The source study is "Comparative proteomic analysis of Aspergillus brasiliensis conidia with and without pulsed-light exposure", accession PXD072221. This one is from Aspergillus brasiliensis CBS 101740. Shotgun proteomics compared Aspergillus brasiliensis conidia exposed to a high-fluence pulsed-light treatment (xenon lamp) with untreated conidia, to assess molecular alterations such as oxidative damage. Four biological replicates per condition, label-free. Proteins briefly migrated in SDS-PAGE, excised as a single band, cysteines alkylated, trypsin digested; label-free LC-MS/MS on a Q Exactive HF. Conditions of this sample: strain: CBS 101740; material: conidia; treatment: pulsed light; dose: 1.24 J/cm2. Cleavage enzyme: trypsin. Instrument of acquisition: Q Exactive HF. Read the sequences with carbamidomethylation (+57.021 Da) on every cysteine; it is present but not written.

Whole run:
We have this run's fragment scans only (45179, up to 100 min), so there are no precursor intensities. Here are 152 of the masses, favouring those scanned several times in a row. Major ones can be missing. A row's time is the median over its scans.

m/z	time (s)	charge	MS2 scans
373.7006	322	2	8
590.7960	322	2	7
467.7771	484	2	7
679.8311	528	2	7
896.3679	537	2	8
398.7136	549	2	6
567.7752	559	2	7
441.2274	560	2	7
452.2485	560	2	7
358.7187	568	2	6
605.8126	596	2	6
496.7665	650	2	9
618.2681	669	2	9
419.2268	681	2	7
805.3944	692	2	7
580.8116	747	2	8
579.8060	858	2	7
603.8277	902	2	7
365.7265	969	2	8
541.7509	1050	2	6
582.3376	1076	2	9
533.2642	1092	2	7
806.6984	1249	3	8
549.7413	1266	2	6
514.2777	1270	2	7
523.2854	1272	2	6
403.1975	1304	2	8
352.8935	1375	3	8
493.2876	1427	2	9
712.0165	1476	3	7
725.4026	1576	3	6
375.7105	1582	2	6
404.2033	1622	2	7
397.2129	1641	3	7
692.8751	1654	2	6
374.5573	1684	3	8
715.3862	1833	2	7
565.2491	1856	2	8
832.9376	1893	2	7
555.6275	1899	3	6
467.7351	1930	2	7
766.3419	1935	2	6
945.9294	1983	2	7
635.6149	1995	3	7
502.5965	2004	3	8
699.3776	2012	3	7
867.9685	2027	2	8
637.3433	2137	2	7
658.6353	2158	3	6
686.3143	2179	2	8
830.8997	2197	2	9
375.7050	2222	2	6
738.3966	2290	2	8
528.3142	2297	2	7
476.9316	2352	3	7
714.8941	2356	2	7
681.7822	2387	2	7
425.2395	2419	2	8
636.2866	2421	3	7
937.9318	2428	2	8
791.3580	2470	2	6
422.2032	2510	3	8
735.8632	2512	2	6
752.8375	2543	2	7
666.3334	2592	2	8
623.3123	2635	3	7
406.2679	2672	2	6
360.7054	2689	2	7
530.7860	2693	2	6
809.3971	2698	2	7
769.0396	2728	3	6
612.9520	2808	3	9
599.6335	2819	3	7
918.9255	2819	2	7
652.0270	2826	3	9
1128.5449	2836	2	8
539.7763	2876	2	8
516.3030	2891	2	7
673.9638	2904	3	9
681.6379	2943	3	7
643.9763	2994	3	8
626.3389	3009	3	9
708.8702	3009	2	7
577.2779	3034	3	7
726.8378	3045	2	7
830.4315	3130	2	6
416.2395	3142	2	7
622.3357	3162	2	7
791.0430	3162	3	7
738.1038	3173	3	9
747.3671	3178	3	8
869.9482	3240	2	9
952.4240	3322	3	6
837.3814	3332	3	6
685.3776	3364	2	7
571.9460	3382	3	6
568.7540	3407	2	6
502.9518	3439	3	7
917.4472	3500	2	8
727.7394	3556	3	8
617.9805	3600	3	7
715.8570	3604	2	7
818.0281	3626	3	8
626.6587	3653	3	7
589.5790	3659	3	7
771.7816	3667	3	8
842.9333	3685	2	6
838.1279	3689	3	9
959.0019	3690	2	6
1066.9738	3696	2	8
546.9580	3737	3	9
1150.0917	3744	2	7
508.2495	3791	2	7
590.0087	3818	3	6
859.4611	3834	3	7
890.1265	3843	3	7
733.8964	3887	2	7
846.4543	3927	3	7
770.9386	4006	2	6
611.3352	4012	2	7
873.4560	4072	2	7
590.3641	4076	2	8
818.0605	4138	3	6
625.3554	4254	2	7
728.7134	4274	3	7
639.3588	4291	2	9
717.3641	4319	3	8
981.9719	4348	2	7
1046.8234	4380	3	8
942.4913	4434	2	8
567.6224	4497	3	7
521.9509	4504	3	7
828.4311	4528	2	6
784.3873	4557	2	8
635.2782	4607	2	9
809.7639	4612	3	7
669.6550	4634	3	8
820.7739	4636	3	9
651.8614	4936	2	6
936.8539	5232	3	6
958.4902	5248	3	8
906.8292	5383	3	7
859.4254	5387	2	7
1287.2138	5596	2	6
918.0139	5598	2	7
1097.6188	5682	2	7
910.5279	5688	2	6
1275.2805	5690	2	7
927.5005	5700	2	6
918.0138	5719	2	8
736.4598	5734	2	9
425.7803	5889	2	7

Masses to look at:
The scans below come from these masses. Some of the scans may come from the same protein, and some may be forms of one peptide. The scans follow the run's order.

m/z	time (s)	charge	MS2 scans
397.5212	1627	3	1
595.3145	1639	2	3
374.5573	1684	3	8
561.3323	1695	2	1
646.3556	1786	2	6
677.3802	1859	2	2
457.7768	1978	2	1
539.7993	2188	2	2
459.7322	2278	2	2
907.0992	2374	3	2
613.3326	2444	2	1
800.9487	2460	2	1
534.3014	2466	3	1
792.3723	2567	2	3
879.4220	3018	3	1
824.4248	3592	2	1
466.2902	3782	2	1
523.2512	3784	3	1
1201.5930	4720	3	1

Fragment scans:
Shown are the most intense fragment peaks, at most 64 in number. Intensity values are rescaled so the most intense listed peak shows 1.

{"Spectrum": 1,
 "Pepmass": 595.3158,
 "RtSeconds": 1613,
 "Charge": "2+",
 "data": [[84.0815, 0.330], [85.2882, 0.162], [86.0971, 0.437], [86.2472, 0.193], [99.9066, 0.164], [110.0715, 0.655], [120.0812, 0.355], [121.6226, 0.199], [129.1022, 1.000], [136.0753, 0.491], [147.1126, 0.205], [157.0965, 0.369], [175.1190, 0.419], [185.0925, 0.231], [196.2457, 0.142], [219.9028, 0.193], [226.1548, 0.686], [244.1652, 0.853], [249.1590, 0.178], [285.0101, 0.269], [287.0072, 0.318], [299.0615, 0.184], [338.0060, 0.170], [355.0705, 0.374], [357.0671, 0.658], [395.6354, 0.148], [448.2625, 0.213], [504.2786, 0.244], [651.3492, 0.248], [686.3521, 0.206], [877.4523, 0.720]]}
Potential peptides: {"SPKPEFPYPK": "confident, 99%"}
Source protein: 2,3-bisphosphoglycerate-independent phosphoglycerate mutase (ASPBRDRAFT_125061, A0A1L9UK64)
Ion assignments:
- 147.1126: y1
- 244.1652: y2
- 504.2786: y4
- 651.3492: y5
- 877.4523: y7
- 185.0925: b2
- 686.3521: b6
- 129.1022: y1-H2O
- 226.1548: y2-H2O
- 157.0965: a2
- 84.0815: imm K-NH3
- 120.0812: imm F
- 136.0753: imm Y

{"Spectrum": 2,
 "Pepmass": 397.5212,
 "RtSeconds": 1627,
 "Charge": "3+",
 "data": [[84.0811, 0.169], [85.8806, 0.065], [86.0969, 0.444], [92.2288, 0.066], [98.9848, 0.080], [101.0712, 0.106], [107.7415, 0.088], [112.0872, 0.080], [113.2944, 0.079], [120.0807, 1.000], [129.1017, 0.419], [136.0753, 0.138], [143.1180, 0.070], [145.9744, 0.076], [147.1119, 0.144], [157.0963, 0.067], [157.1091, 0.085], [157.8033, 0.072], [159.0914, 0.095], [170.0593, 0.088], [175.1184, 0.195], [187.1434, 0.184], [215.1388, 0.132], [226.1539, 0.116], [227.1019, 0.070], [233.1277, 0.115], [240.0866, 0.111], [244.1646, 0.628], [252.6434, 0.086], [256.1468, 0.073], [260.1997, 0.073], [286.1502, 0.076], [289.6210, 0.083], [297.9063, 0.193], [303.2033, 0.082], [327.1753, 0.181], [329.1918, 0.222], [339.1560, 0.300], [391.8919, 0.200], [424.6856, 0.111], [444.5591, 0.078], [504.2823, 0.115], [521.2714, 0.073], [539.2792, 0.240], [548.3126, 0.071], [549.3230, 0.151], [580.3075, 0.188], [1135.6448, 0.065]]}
Potential peptides: none found

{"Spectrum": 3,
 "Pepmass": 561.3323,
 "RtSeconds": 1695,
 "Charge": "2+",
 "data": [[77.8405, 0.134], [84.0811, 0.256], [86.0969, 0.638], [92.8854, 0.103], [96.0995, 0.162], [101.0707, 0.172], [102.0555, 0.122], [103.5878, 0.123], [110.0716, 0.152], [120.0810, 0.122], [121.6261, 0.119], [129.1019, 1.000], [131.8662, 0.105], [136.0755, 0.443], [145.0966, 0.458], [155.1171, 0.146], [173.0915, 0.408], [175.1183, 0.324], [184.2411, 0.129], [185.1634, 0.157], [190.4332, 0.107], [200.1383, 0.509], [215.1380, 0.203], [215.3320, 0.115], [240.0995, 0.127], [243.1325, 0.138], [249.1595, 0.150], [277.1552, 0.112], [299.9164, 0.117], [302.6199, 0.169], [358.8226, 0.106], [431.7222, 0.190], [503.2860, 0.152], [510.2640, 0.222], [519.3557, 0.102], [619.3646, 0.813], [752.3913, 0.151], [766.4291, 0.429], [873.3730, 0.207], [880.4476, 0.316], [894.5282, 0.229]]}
Potential peptides: {"NLKFPLPHR": "probable, 95%"}
Source protein: 60S ribosomal protein L20 (ASPBRDRAFT_40340, A0A1L9UTL2)
Ion assignments:
- 175.1183: y1
- 619.3646: y5
- 766.4291: y6
- 894.5282: y7
- 200.1383: a2
- 84.0811: imm K-NH3
- 86.0969: imm L/I
- 110.0716: imm H
- 120.0810: imm F

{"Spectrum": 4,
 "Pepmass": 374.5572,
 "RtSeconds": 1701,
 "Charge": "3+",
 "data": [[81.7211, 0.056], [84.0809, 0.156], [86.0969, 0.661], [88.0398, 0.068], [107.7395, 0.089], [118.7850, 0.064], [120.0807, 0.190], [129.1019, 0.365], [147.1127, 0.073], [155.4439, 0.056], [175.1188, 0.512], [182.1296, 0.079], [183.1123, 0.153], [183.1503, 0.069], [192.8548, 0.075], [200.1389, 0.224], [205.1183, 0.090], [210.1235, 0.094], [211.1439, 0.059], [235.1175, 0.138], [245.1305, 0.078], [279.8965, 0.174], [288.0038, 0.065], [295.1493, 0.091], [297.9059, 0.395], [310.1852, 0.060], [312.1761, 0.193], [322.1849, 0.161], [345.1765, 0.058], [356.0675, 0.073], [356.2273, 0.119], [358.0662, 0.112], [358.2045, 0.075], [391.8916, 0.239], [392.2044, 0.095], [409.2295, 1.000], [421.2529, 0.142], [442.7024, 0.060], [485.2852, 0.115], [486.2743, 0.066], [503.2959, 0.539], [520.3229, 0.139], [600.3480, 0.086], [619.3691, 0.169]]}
Potential peptides: {"NLKFPLPHR": "confident, 99%"}
Source protein: 60S ribosomal protein L20 (ASPBRDRAFT_40340, A0A1L9UTL2)
Ion assignments:
- 175.1188: y1
- 312.1761: y2
- 409.2295: y3
- 205.1183: y3^2
- 619.3691: y5
- 310.1852: y5^2
- 356.2273: b3
- 503.2959: b4
- 600.3480: b5
- 295.1493: y2-NH3
- 392.2044: y3-NH3
- 210.1235: b2-H2O
- 485.2852: b4-H2O
- 486.2743: b4-NH3
- 200.1389: a2
- 183.1503: int(PL-CO)
- 211.1439: int(PL)
- 235.1175: int(PH)
- 84.0809: imm K-NH3
- 86.0969: imm L/I
- 120.0807: imm F

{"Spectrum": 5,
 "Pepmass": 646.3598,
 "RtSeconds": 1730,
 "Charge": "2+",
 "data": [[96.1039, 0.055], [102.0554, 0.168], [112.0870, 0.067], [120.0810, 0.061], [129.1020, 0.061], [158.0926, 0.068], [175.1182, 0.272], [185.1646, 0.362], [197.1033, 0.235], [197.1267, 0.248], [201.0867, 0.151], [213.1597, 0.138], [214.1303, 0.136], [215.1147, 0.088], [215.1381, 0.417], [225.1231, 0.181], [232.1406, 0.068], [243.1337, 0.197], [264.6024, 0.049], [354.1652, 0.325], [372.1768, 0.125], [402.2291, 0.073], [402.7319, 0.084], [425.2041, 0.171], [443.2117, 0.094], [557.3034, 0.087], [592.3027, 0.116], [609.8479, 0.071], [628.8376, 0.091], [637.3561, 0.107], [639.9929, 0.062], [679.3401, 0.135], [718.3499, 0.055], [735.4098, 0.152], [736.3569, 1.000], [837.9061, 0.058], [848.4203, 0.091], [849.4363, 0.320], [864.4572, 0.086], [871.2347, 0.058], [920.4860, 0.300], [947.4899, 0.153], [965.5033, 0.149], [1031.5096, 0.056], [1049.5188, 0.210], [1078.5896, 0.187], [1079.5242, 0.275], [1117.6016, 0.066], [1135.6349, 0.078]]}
Potential peptides: {"GRLTEYQVIGR": "confident, 99%"}
Source protein: 60S ribosomal protein L20 (ASPBRDRAFT_40340, A0A1L9UTL2)
Ion assignments:
- 175.1182: y1
- 232.1406: y2
- 735.4098: y6
- 864.4572: y7
- 965.5033: y8
- 1078.5896: y9
- 214.1303: b2
- 557.3034: b5
- 848.4203: b7
- 947.4899: b8
- 1117.6016: b10
- 158.0926: y1-NH3
- 215.1147: y2-NH3
- 197.1033: b2-NH3
- 637.3561: prec-H2O^2
- 102.0554: imm E
- 112.0870: imm R-NH3

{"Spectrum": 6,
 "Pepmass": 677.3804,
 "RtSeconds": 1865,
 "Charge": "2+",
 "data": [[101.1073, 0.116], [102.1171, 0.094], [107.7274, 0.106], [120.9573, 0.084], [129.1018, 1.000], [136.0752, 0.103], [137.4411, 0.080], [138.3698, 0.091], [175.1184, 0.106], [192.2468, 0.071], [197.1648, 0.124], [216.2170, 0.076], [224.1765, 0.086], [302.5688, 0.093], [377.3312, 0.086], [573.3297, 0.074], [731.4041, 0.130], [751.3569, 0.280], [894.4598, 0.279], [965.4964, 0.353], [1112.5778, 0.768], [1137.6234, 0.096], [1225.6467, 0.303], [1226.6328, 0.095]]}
Potential peptides: {"KLFAYSRPTTVA": "probable, 90%"}
Source protein: 60S ribosomal protein L20 (ASPBRDRAFT_40340, A0A1L9UTL2)
Ion assignments:
- 731.4041: y7
- 894.4598: y8
- 965.4964: y9
- 1225.6467: y11
- 224.1765: b2-H2O
- 101.1073: a1
- 136.0752: imm Y

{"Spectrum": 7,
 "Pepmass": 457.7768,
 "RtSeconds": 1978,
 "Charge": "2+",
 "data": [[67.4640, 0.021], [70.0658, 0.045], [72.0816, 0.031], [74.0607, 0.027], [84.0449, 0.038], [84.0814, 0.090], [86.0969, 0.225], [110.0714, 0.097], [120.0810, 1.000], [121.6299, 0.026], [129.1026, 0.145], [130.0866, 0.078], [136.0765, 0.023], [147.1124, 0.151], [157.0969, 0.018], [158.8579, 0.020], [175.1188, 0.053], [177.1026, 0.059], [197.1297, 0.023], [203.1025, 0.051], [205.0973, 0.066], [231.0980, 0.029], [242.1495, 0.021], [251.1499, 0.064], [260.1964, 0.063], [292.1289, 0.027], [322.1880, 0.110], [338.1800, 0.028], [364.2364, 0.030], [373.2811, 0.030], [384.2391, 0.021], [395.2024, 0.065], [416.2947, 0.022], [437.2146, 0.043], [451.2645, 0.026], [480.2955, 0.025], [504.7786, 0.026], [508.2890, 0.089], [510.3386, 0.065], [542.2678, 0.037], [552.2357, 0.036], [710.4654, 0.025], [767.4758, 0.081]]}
Potential peptides: {"FGSIHILK": "confident, 99%"}
Source protein: 60S ribosomal protein L20 (ASPBRDRAFT_40340, A0A1L9UTL2)
Ion assignments:
- 147.1124: y1
- 260.1964: y2
- 373.2811: y3
- 510.3386: y4
- 767.4758: y7
- 384.2391: y7^2
- 205.0973: b2
- 292.1289: b3
- 542.2678: b5
- 129.1026: y1-H2O
- 130.0866: y1-NH3
- 177.1026: a2
- 251.1499: int(IH)
- 338.1800: int(SIH)
- 364.2364: int(IHI)
- 395.2024: int(GSIH)
- 451.2645: int(SIHI)
- 84.0814: imm K-NH3
- 86.0969: imm L/I
- 110.0714: imm H
- 120.0810: imm F

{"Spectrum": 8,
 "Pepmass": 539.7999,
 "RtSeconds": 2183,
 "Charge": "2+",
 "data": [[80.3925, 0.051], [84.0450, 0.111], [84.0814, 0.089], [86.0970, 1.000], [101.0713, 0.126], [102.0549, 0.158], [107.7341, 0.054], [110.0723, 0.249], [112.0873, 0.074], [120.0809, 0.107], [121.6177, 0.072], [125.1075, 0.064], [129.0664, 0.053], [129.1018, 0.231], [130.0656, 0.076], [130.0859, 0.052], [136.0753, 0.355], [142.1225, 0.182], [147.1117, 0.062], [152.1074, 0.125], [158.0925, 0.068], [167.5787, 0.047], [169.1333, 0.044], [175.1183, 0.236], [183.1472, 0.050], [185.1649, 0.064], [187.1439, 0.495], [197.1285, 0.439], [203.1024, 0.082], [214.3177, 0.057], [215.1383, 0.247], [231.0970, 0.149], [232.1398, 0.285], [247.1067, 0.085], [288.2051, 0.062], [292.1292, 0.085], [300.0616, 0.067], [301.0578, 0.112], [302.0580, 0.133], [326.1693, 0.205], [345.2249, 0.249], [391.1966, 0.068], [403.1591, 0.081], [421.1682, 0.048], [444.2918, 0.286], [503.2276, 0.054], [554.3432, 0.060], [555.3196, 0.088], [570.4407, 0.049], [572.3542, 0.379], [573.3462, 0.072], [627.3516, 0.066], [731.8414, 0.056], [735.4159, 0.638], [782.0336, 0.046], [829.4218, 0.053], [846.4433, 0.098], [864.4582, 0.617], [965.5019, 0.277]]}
Relative to scan 5, the neutral mass is about 213.12 Da lighter. Shared peaks include that scan's y1, y2, y6, y7 and y8.
Potential peptides: {"LTEYQVIGR": "confident, 99%"}
Source protein: 60S ribosomal protein L20 (ASPBRDRAFT_40340, A0A1L9UTL2)
Ion assignments:
- 175.1183: y1
- 232.1398: y2
- 345.2249: y3
- 444.2918: y4
- 572.3542: y5
- 735.4159: y6
- 864.4582: y7
- 965.5019: y8
- 215.1383: b2
- 158.0925: y1-NH3
- 555.3196: y5-NH3
- 846.4433: y7-H2O
- 197.1285: b2-H2O
- 326.1693: b3-H2O
- 187.1439: a2
- 203.1024: int(TE-CO)
- 231.0970: int(TE)
- 292.1292: int(YQ)
- 391.1966: int(YQV)
- 403.1591: int(EYQ-H2O)
- 421.1682: int(EYQ)
- 84.0450: imm E-H2O
- 86.0970: imm L/I
- 101.0713: imm Q
- 102.0549: imm E
- 112.0873: imm R-NH3
- 136.0753: imm Y

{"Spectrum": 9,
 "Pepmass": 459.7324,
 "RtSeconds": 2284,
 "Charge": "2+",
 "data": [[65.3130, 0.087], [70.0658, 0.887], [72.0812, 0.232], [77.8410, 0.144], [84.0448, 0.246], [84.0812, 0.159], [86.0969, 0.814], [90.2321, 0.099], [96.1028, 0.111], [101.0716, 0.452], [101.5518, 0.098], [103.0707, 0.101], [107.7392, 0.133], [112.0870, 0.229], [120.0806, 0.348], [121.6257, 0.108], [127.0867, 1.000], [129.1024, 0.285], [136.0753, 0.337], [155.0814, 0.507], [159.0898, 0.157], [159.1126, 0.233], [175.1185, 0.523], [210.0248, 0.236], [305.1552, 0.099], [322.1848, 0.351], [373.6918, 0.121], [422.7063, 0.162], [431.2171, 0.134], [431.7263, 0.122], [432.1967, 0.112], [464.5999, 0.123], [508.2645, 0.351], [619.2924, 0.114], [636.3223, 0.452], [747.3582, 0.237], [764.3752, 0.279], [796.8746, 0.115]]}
Potential peptides: {"GPQQWFR": "confident, 99%"}
Source protein: Aquaporin (ASPBRDRAFT_115000, A0A1L9UZC7)
Ion assignments:
- 175.1185: y1
- 322.1848: y2
- 508.2645: y3
- 636.3223: y4
- 764.3752: y5
- 431.2171: y6^2
- 155.0814: b2
- 305.1552: y2-NH3
- 619.2924: y4-NH3
- 747.3582: y5-NH3
- 422.7063: y6-NH3^2
- 127.0867: a2
- 70.0658: imm P
- 84.0448: imm Q-NH3
- 101.0716: imm Q
- 112.0870: imm R-NH3
- 120.0806: imm F
- 159.0898: imm W

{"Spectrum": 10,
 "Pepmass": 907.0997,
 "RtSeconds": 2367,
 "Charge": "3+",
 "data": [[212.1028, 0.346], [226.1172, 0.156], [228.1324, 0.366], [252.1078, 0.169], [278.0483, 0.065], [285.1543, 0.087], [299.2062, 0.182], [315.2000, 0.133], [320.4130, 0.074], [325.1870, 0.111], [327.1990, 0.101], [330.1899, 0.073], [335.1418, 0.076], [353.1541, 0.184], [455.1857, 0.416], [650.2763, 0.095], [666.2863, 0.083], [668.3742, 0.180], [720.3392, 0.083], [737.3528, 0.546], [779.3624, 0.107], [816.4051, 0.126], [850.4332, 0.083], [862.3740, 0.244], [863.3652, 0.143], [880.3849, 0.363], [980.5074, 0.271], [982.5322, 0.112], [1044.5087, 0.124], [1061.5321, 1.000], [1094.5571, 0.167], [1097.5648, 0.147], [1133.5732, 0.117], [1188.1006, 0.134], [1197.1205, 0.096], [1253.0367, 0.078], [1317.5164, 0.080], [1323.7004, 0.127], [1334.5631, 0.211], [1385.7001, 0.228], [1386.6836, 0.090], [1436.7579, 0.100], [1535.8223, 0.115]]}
Potential peptides: {"NHTPTNSQPQNDPNIPNIPHGAEQV": "probable, 90%"}
Source protein: Aquaporin (ASPBRDRAFT_115000, A0A1L9UZC7)
Ion assignments:
- 737.3528: y7
- 850.4332: y8
- 1061.5321: y10
- 1385.7001: y13
- 252.1078: b2
- 353.1541: b3
- 880.3849: b8
- 1334.5631: b12
- 228.1324: y2-H2O
- 1044.5087: y10-NH3
- 335.1418: b3-H2O
- 862.3740: b8-H2O
- 863.3652: b8-NH3
- 212.1028: int(PN)
- 226.1172: int(QP)
- 325.1870: int(PNI)
- 455.1857: int(PQND)

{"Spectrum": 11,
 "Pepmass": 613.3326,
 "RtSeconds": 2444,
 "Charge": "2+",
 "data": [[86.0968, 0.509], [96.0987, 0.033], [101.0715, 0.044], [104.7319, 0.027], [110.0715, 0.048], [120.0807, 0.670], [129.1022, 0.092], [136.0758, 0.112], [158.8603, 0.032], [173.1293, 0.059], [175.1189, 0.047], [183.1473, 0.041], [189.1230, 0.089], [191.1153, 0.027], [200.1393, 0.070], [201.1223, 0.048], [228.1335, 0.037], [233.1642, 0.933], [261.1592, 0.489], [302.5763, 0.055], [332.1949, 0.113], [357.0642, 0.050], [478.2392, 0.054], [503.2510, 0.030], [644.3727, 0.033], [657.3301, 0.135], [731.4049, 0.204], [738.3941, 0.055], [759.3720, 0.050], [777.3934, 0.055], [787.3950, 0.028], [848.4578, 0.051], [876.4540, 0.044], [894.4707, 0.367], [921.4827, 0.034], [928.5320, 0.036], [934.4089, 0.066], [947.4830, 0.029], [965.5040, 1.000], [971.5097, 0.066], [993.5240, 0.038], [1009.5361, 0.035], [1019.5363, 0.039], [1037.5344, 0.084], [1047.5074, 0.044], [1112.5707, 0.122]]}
Compared with scan 6, the neutral mass is about 128.10 Da lighter. The peaks in common include scan 6's y7, y8 and y9.
Potential peptides: {"LFAYSRPTTVA": "confident, 99%"}
Source protein: 60S ribosomal protein L20 (ASPBRDRAFT_40340, A0A1L9UTL2)
Ion assignments:
- 189.1230: y2
- 644.3727: y6
- 731.4049: y7
- 894.4707: y8
- 965.5040: y9
- 1112.5707: y10
- 261.1592: b2
- 332.1949: b3
- 738.3941: b6
- 1037.5344: b9
- 876.4540: y8-H2O
- 947.4830: y9-H2O
- 1019.5363: b9-H2O
- 233.1642: a2
- 173.1293: int(TV-CO)
- 201.1223: int(TV)
- 478.2392: int(AYSR)
- 86.0968: imm L/I
- 120.0807: imm F
- 136.0758: imm Y

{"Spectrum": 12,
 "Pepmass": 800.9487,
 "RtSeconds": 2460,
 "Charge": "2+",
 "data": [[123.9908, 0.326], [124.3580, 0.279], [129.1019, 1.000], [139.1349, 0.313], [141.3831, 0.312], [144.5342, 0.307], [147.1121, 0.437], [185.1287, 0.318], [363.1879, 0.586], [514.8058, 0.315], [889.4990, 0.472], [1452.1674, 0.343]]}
Potential peptides: {"KANGEIVSINVISEK": "possible, 60%"}
Source protein: 60S ribosomal protein L20 (ASPBRDRAFT_40340, A0A1L9UTL2), if the peptide is right
Ion assignments:
- 147.1121: y1
- 363.1879: y3
- 889.4990: y8
- 129.1019: y1-H2O

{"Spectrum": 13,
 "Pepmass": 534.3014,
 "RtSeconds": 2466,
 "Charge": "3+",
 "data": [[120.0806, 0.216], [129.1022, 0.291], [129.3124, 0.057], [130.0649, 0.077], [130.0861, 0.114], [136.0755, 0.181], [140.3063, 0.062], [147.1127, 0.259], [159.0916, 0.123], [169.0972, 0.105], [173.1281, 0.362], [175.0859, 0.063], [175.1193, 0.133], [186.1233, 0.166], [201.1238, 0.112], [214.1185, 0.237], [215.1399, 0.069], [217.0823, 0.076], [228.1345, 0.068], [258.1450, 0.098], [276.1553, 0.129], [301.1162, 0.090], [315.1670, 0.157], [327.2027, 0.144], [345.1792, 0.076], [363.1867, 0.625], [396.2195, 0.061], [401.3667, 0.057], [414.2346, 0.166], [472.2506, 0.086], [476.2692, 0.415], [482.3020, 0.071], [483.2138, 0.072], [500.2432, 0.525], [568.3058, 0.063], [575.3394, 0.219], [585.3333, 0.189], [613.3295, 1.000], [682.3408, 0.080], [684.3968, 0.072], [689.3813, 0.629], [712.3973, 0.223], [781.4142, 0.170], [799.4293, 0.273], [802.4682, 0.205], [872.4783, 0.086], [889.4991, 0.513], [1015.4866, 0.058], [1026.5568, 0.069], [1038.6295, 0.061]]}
Potential peptides: {"KANGEIVSINVISEK": "confident, 99%"}
Source protein: 60S ribosomal protein L20 (ASPBRDRAFT_40340, A0A1L9UTL2)
Ion assignments:
- 147.1127: y1
- 276.1553: y2
- 363.1867: y3
- 476.2692: y4
- 575.3394: y5
- 689.3813: y6
- 802.4682: y7
- 889.4991: y8
- 500.2432: b5
- 613.3295: b6
- 712.3973: b7
- 799.4293: b8
- 1026.5568: b10
- 129.1022: y1-H2O
- 130.0861: y1-NH3
- 258.1450: y2-H2O
- 345.1792: y3-H2O
- 872.4783: y8-NH3
- 483.2138: b5-NH3
- 781.4142: b8-H2O
- 472.2506: a5
- 585.3333: a6
- 173.1281: int(SI-CO)
- 186.1233: int(NV-CO)
- 201.1238: int(SI)
- 214.1185: int(NV)
- 217.0823: int(SE)
- 228.1345: int(IN)
- 301.1162: int(NGE)
- 315.1670: int(SIN)
- 327.2027: int(INV)
- 414.2346: int(VSIN)

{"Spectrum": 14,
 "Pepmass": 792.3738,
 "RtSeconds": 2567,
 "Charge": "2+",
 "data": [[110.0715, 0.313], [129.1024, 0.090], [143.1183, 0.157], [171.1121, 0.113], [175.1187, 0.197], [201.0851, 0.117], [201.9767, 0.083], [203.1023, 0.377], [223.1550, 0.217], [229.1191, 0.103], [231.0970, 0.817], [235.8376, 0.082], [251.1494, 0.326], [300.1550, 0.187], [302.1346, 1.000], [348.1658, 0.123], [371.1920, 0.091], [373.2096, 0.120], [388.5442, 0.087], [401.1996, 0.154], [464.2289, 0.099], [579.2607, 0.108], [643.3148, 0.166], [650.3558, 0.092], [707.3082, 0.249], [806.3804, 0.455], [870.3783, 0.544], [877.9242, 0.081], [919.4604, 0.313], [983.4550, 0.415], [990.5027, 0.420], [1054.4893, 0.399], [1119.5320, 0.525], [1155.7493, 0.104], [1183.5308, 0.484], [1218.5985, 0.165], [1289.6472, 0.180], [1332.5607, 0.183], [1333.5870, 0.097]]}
Potential peptides: {"TEAVEALYQDM[+15.9949]AAR": "confident, 99%"}
Source protein: 60S ribosomal protein L20 (ASPBRDRAFT_40340, A0A1L9UTL2)
Ion assignments:
- 175.1187: y1
- 464.2289: y4
- 579.2607: y5
- 707.3082: y6
- 870.3783: y7
- 983.4550: y8
- 1054.4893: y9
- 1183.5308: y10
- 231.0970: b2
- 302.1346: b3
- 401.1996: b4
- 643.3148: y6-CH4SO
- 806.3804: y7-CH4SO
- 919.4604: y8-CH4SO
- 990.5027: y9-CH4SO
- 1289.6472: y12-CH4SO
- 203.1023: a2
- 373.2096: a4
- 143.1183: int(AV-CO)
- 171.1121: int(AV)
- 201.0851: int(EA)
- 229.1191: int(VE)
- 300.1550: int(EAV)
- 371.1920: int(AVEA)

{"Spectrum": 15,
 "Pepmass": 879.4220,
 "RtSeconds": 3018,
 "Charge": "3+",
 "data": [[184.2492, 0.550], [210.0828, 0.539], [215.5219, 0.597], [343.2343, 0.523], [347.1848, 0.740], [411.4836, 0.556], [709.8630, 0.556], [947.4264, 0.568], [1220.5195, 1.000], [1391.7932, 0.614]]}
Potential peptides: {"WDRVEIAM[+15.9949]QGIVSGEGEESSDPVK at M+2": "possible, 50%", "W[+15.9949]DRVEIAMQGIVSGEGEESSDPVK at M+2": "unlikely, 5%"}
Positional isomers that this scan does not fully resolve.
Source protein: 2,3-bisphosphoglycerate-independent phosphoglycerate mutase (ASPBRDRAFT_125061, A0A1L9UK64), if the peptide is right
Ion assignments for the first candidate:
- 343.2343: y3
- 947.4264: y9
- 1220.5195: y12

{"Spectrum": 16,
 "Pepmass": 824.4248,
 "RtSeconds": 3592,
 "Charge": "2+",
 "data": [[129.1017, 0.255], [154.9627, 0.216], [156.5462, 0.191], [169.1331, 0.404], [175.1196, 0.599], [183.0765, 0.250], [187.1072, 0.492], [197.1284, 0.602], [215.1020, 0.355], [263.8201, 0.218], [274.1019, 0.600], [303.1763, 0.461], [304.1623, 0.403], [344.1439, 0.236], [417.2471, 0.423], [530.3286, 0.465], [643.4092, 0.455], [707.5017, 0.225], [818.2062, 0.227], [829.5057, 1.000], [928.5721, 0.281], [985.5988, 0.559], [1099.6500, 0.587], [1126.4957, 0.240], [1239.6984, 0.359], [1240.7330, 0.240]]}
Potential peptides: {"TGDAGM[+15.9949]NGVSVLLIER": "confident, 99%"}
Source protein: Cytochrome b5 heme-binding domain-containing protein (ASPBRDRAFT_126574, A0A1L9UHI3)
Ion assignments:
- 175.1196: y1
- 304.1623: y2
- 417.2471: y3
- 530.3286: y4
- 643.4092: y5
- 829.5057: y7
- 928.5721: y8
- 985.5988: y9
- 1099.6500: y10
- 274.1019: b3
- 1239.6984: y12-CH4SO
- 187.1072: int(VS)

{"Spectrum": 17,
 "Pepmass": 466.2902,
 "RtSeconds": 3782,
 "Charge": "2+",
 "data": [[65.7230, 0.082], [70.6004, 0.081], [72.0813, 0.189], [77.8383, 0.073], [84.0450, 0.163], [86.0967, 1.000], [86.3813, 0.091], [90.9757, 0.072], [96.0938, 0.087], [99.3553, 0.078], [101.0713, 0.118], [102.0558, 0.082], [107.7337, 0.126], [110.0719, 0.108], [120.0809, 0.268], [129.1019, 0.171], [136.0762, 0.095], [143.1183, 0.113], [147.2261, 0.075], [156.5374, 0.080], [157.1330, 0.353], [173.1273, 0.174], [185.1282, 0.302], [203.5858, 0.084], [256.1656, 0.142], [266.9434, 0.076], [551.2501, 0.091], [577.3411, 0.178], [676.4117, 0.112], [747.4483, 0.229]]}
Potential peptides: {"ALAVAAFLR": "probable, 90%"}
Source protein: Translocation protein SEC62 (ASPBRDRAFT_39071, A0A1L9UYC6)
Ion assignments:
- 577.3411: y5
- 676.4117: y6
- 747.4483: y7
- 185.1282: b2
- 256.1656: b3
- 157.1330: a2
- 72.0813: imm V
- 86.0967: imm L/I
- 120.0809: imm F

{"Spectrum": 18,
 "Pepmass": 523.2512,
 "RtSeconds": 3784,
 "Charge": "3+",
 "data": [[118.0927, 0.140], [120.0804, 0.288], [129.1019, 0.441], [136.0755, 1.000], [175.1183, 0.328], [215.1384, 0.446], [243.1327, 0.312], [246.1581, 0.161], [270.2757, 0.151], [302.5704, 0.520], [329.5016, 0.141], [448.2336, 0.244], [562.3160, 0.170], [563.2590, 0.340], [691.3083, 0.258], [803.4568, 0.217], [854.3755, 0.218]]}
Relative to scan 14, this peptide measures about 16.00 Da lighter. Recurring here: that scan's y1. Shifted by that mass: scan 14's y4 to 448.2336, y5 to 563.2590, y6 to 691.3083, y7 to 854.3755.
Potential peptides: {"TEAVEALYQDMAAR": "probable, 90%"}
Source protein: 60S ribosomal protein L20 (ASPBRDRAFT_40340, A0A1L9UTL2)
Ion assignments:
- 175.1183: y1
- 246.1581: y2
- 448.2336: y4
- 563.2590: y5
- 691.3083: y6
- 854.3755: y7
- 136.0755: imm Y

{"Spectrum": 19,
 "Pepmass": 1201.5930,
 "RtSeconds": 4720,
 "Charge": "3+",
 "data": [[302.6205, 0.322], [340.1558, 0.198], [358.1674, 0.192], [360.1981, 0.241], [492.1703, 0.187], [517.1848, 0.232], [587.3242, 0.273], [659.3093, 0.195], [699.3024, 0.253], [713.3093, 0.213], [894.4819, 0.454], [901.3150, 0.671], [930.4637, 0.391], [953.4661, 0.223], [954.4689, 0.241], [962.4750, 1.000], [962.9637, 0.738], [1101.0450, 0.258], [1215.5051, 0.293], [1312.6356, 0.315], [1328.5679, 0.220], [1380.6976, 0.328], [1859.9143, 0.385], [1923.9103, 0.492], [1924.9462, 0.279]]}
Potential peptides: {"TAQGYTELDASSLAVGLPEGLM[+15.9949]GNSEVGHLNIGAGR at M+2": "possible, 60%"}
Source protein: 2,3-bisphosphoglycerate-independent phosphoglycerate mutase (ASPBRDRAFT_125061, A0A1L9UK64), if the peptide is right
Ion assignments:
- 360.1981: y4
- 587.3242: y6
- 894.4819: y9
- 1380.6976: y14
- 1923.9103: y19
- 962.4750: y19^2
- 358.1674: b4
- 930.4637: y19-CH4SO^2
- 953.4661: y19-H2O^2
- 340.1558: b4-H2O

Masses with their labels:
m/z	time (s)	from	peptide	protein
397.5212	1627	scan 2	unknown	-
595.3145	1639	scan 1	SPKPEFPYPK	2,3-bisphosphoglycerate-independent phosphoglycerate mutase (A0A1L9UK64)
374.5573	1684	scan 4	NLKFPLPHR	60S ribosomal protein L20 (A0A1L9UTL2)
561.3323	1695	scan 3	NLKFPLPHR	60S ribosomal protein L20 (A0A1L9UTL2)
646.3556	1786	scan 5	GRLTEYQVIGR	60S ribosomal protein L20 (A0A1L9UTL2)
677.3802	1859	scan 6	KLFAYSRPTTVA	60S ribosomal protein L20 (A0A1L9UTL2)
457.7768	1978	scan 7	FGSIHILK	60S ribosomal protein L20 (A0A1L9UTL2)
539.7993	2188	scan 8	LTEYQVIGR	60S ribosomal protein L20 (A0A1L9UTL2)
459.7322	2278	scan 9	GPQQWFR	Aquaporin (A0A1L9UZC7)
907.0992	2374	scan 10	NHTPTNSQPQNDPNIPNIPHGAEQV	Aquaporin (A0A1L9UZC7)
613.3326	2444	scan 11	LFAYSRPTTVA	60S ribosomal protein L20 (A0A1L9UTL2)
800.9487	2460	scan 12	KANGEIVSINVISEK (uncertain)	60S ribosomal protein L20 (A0A1L9UTL2), if the peptide is right
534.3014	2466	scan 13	KANGEIVSINVISEK	60S ribosomal protein L20 (A0A1L9UTL2)
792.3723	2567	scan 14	TEAVEALYQDM[+15.9949]AAR	60S ribosomal protein L20 (A0A1L9UTL2)
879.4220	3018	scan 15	WDRVEIAM[+15.9949]QGIVSGEGEESSDPVK at M+2 (uncertain)	2,3-bisphosphoglycerate-independent phosphoglycerate mutase (A0A1L9UK64), if the peptide is right
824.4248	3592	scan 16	TGDAGM[+15.9949]NGVSVLLIER	Cytochrome b5 heme-binding domain-containing protein (A0A1L9UHI3)
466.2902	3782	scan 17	ALAVAAFLR	Translocation protein SEC62 (A0A1L9UYC6)
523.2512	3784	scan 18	TEAVEALYQDMAAR	60S ribosomal protein L20 (A0A1L9UTL2)
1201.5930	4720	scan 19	TAQGYTELDASSLAVGLPEGLM[+15.9949]GNSEVGHLNIGAGR at M+2 (uncertain)	2,3-bisphosphoglycerate-independent phosphoglycerate mutase (A0A1L9UK64), if the peptide is right

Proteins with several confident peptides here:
- Scans 3, 4, 5, 6, 7, 8, 11, 13, 14 and 18: 8 peptides of 60S ribosomal protein L20 (ASPBRDRAFT_40340, A0A1L9UTL2). These scans cover residues 8-18, 59-73, 106-119, 124-131, 153-161 and 168-179 of its 179 residues. Scan 12 may belong here too.
- Scans 9 and 10: 2 peptides of Aquaporin (ASPBRDRAFT_115000, A0A1L9UZC7). These scans cover residues 2-8 and 315-339 of its 339 residues.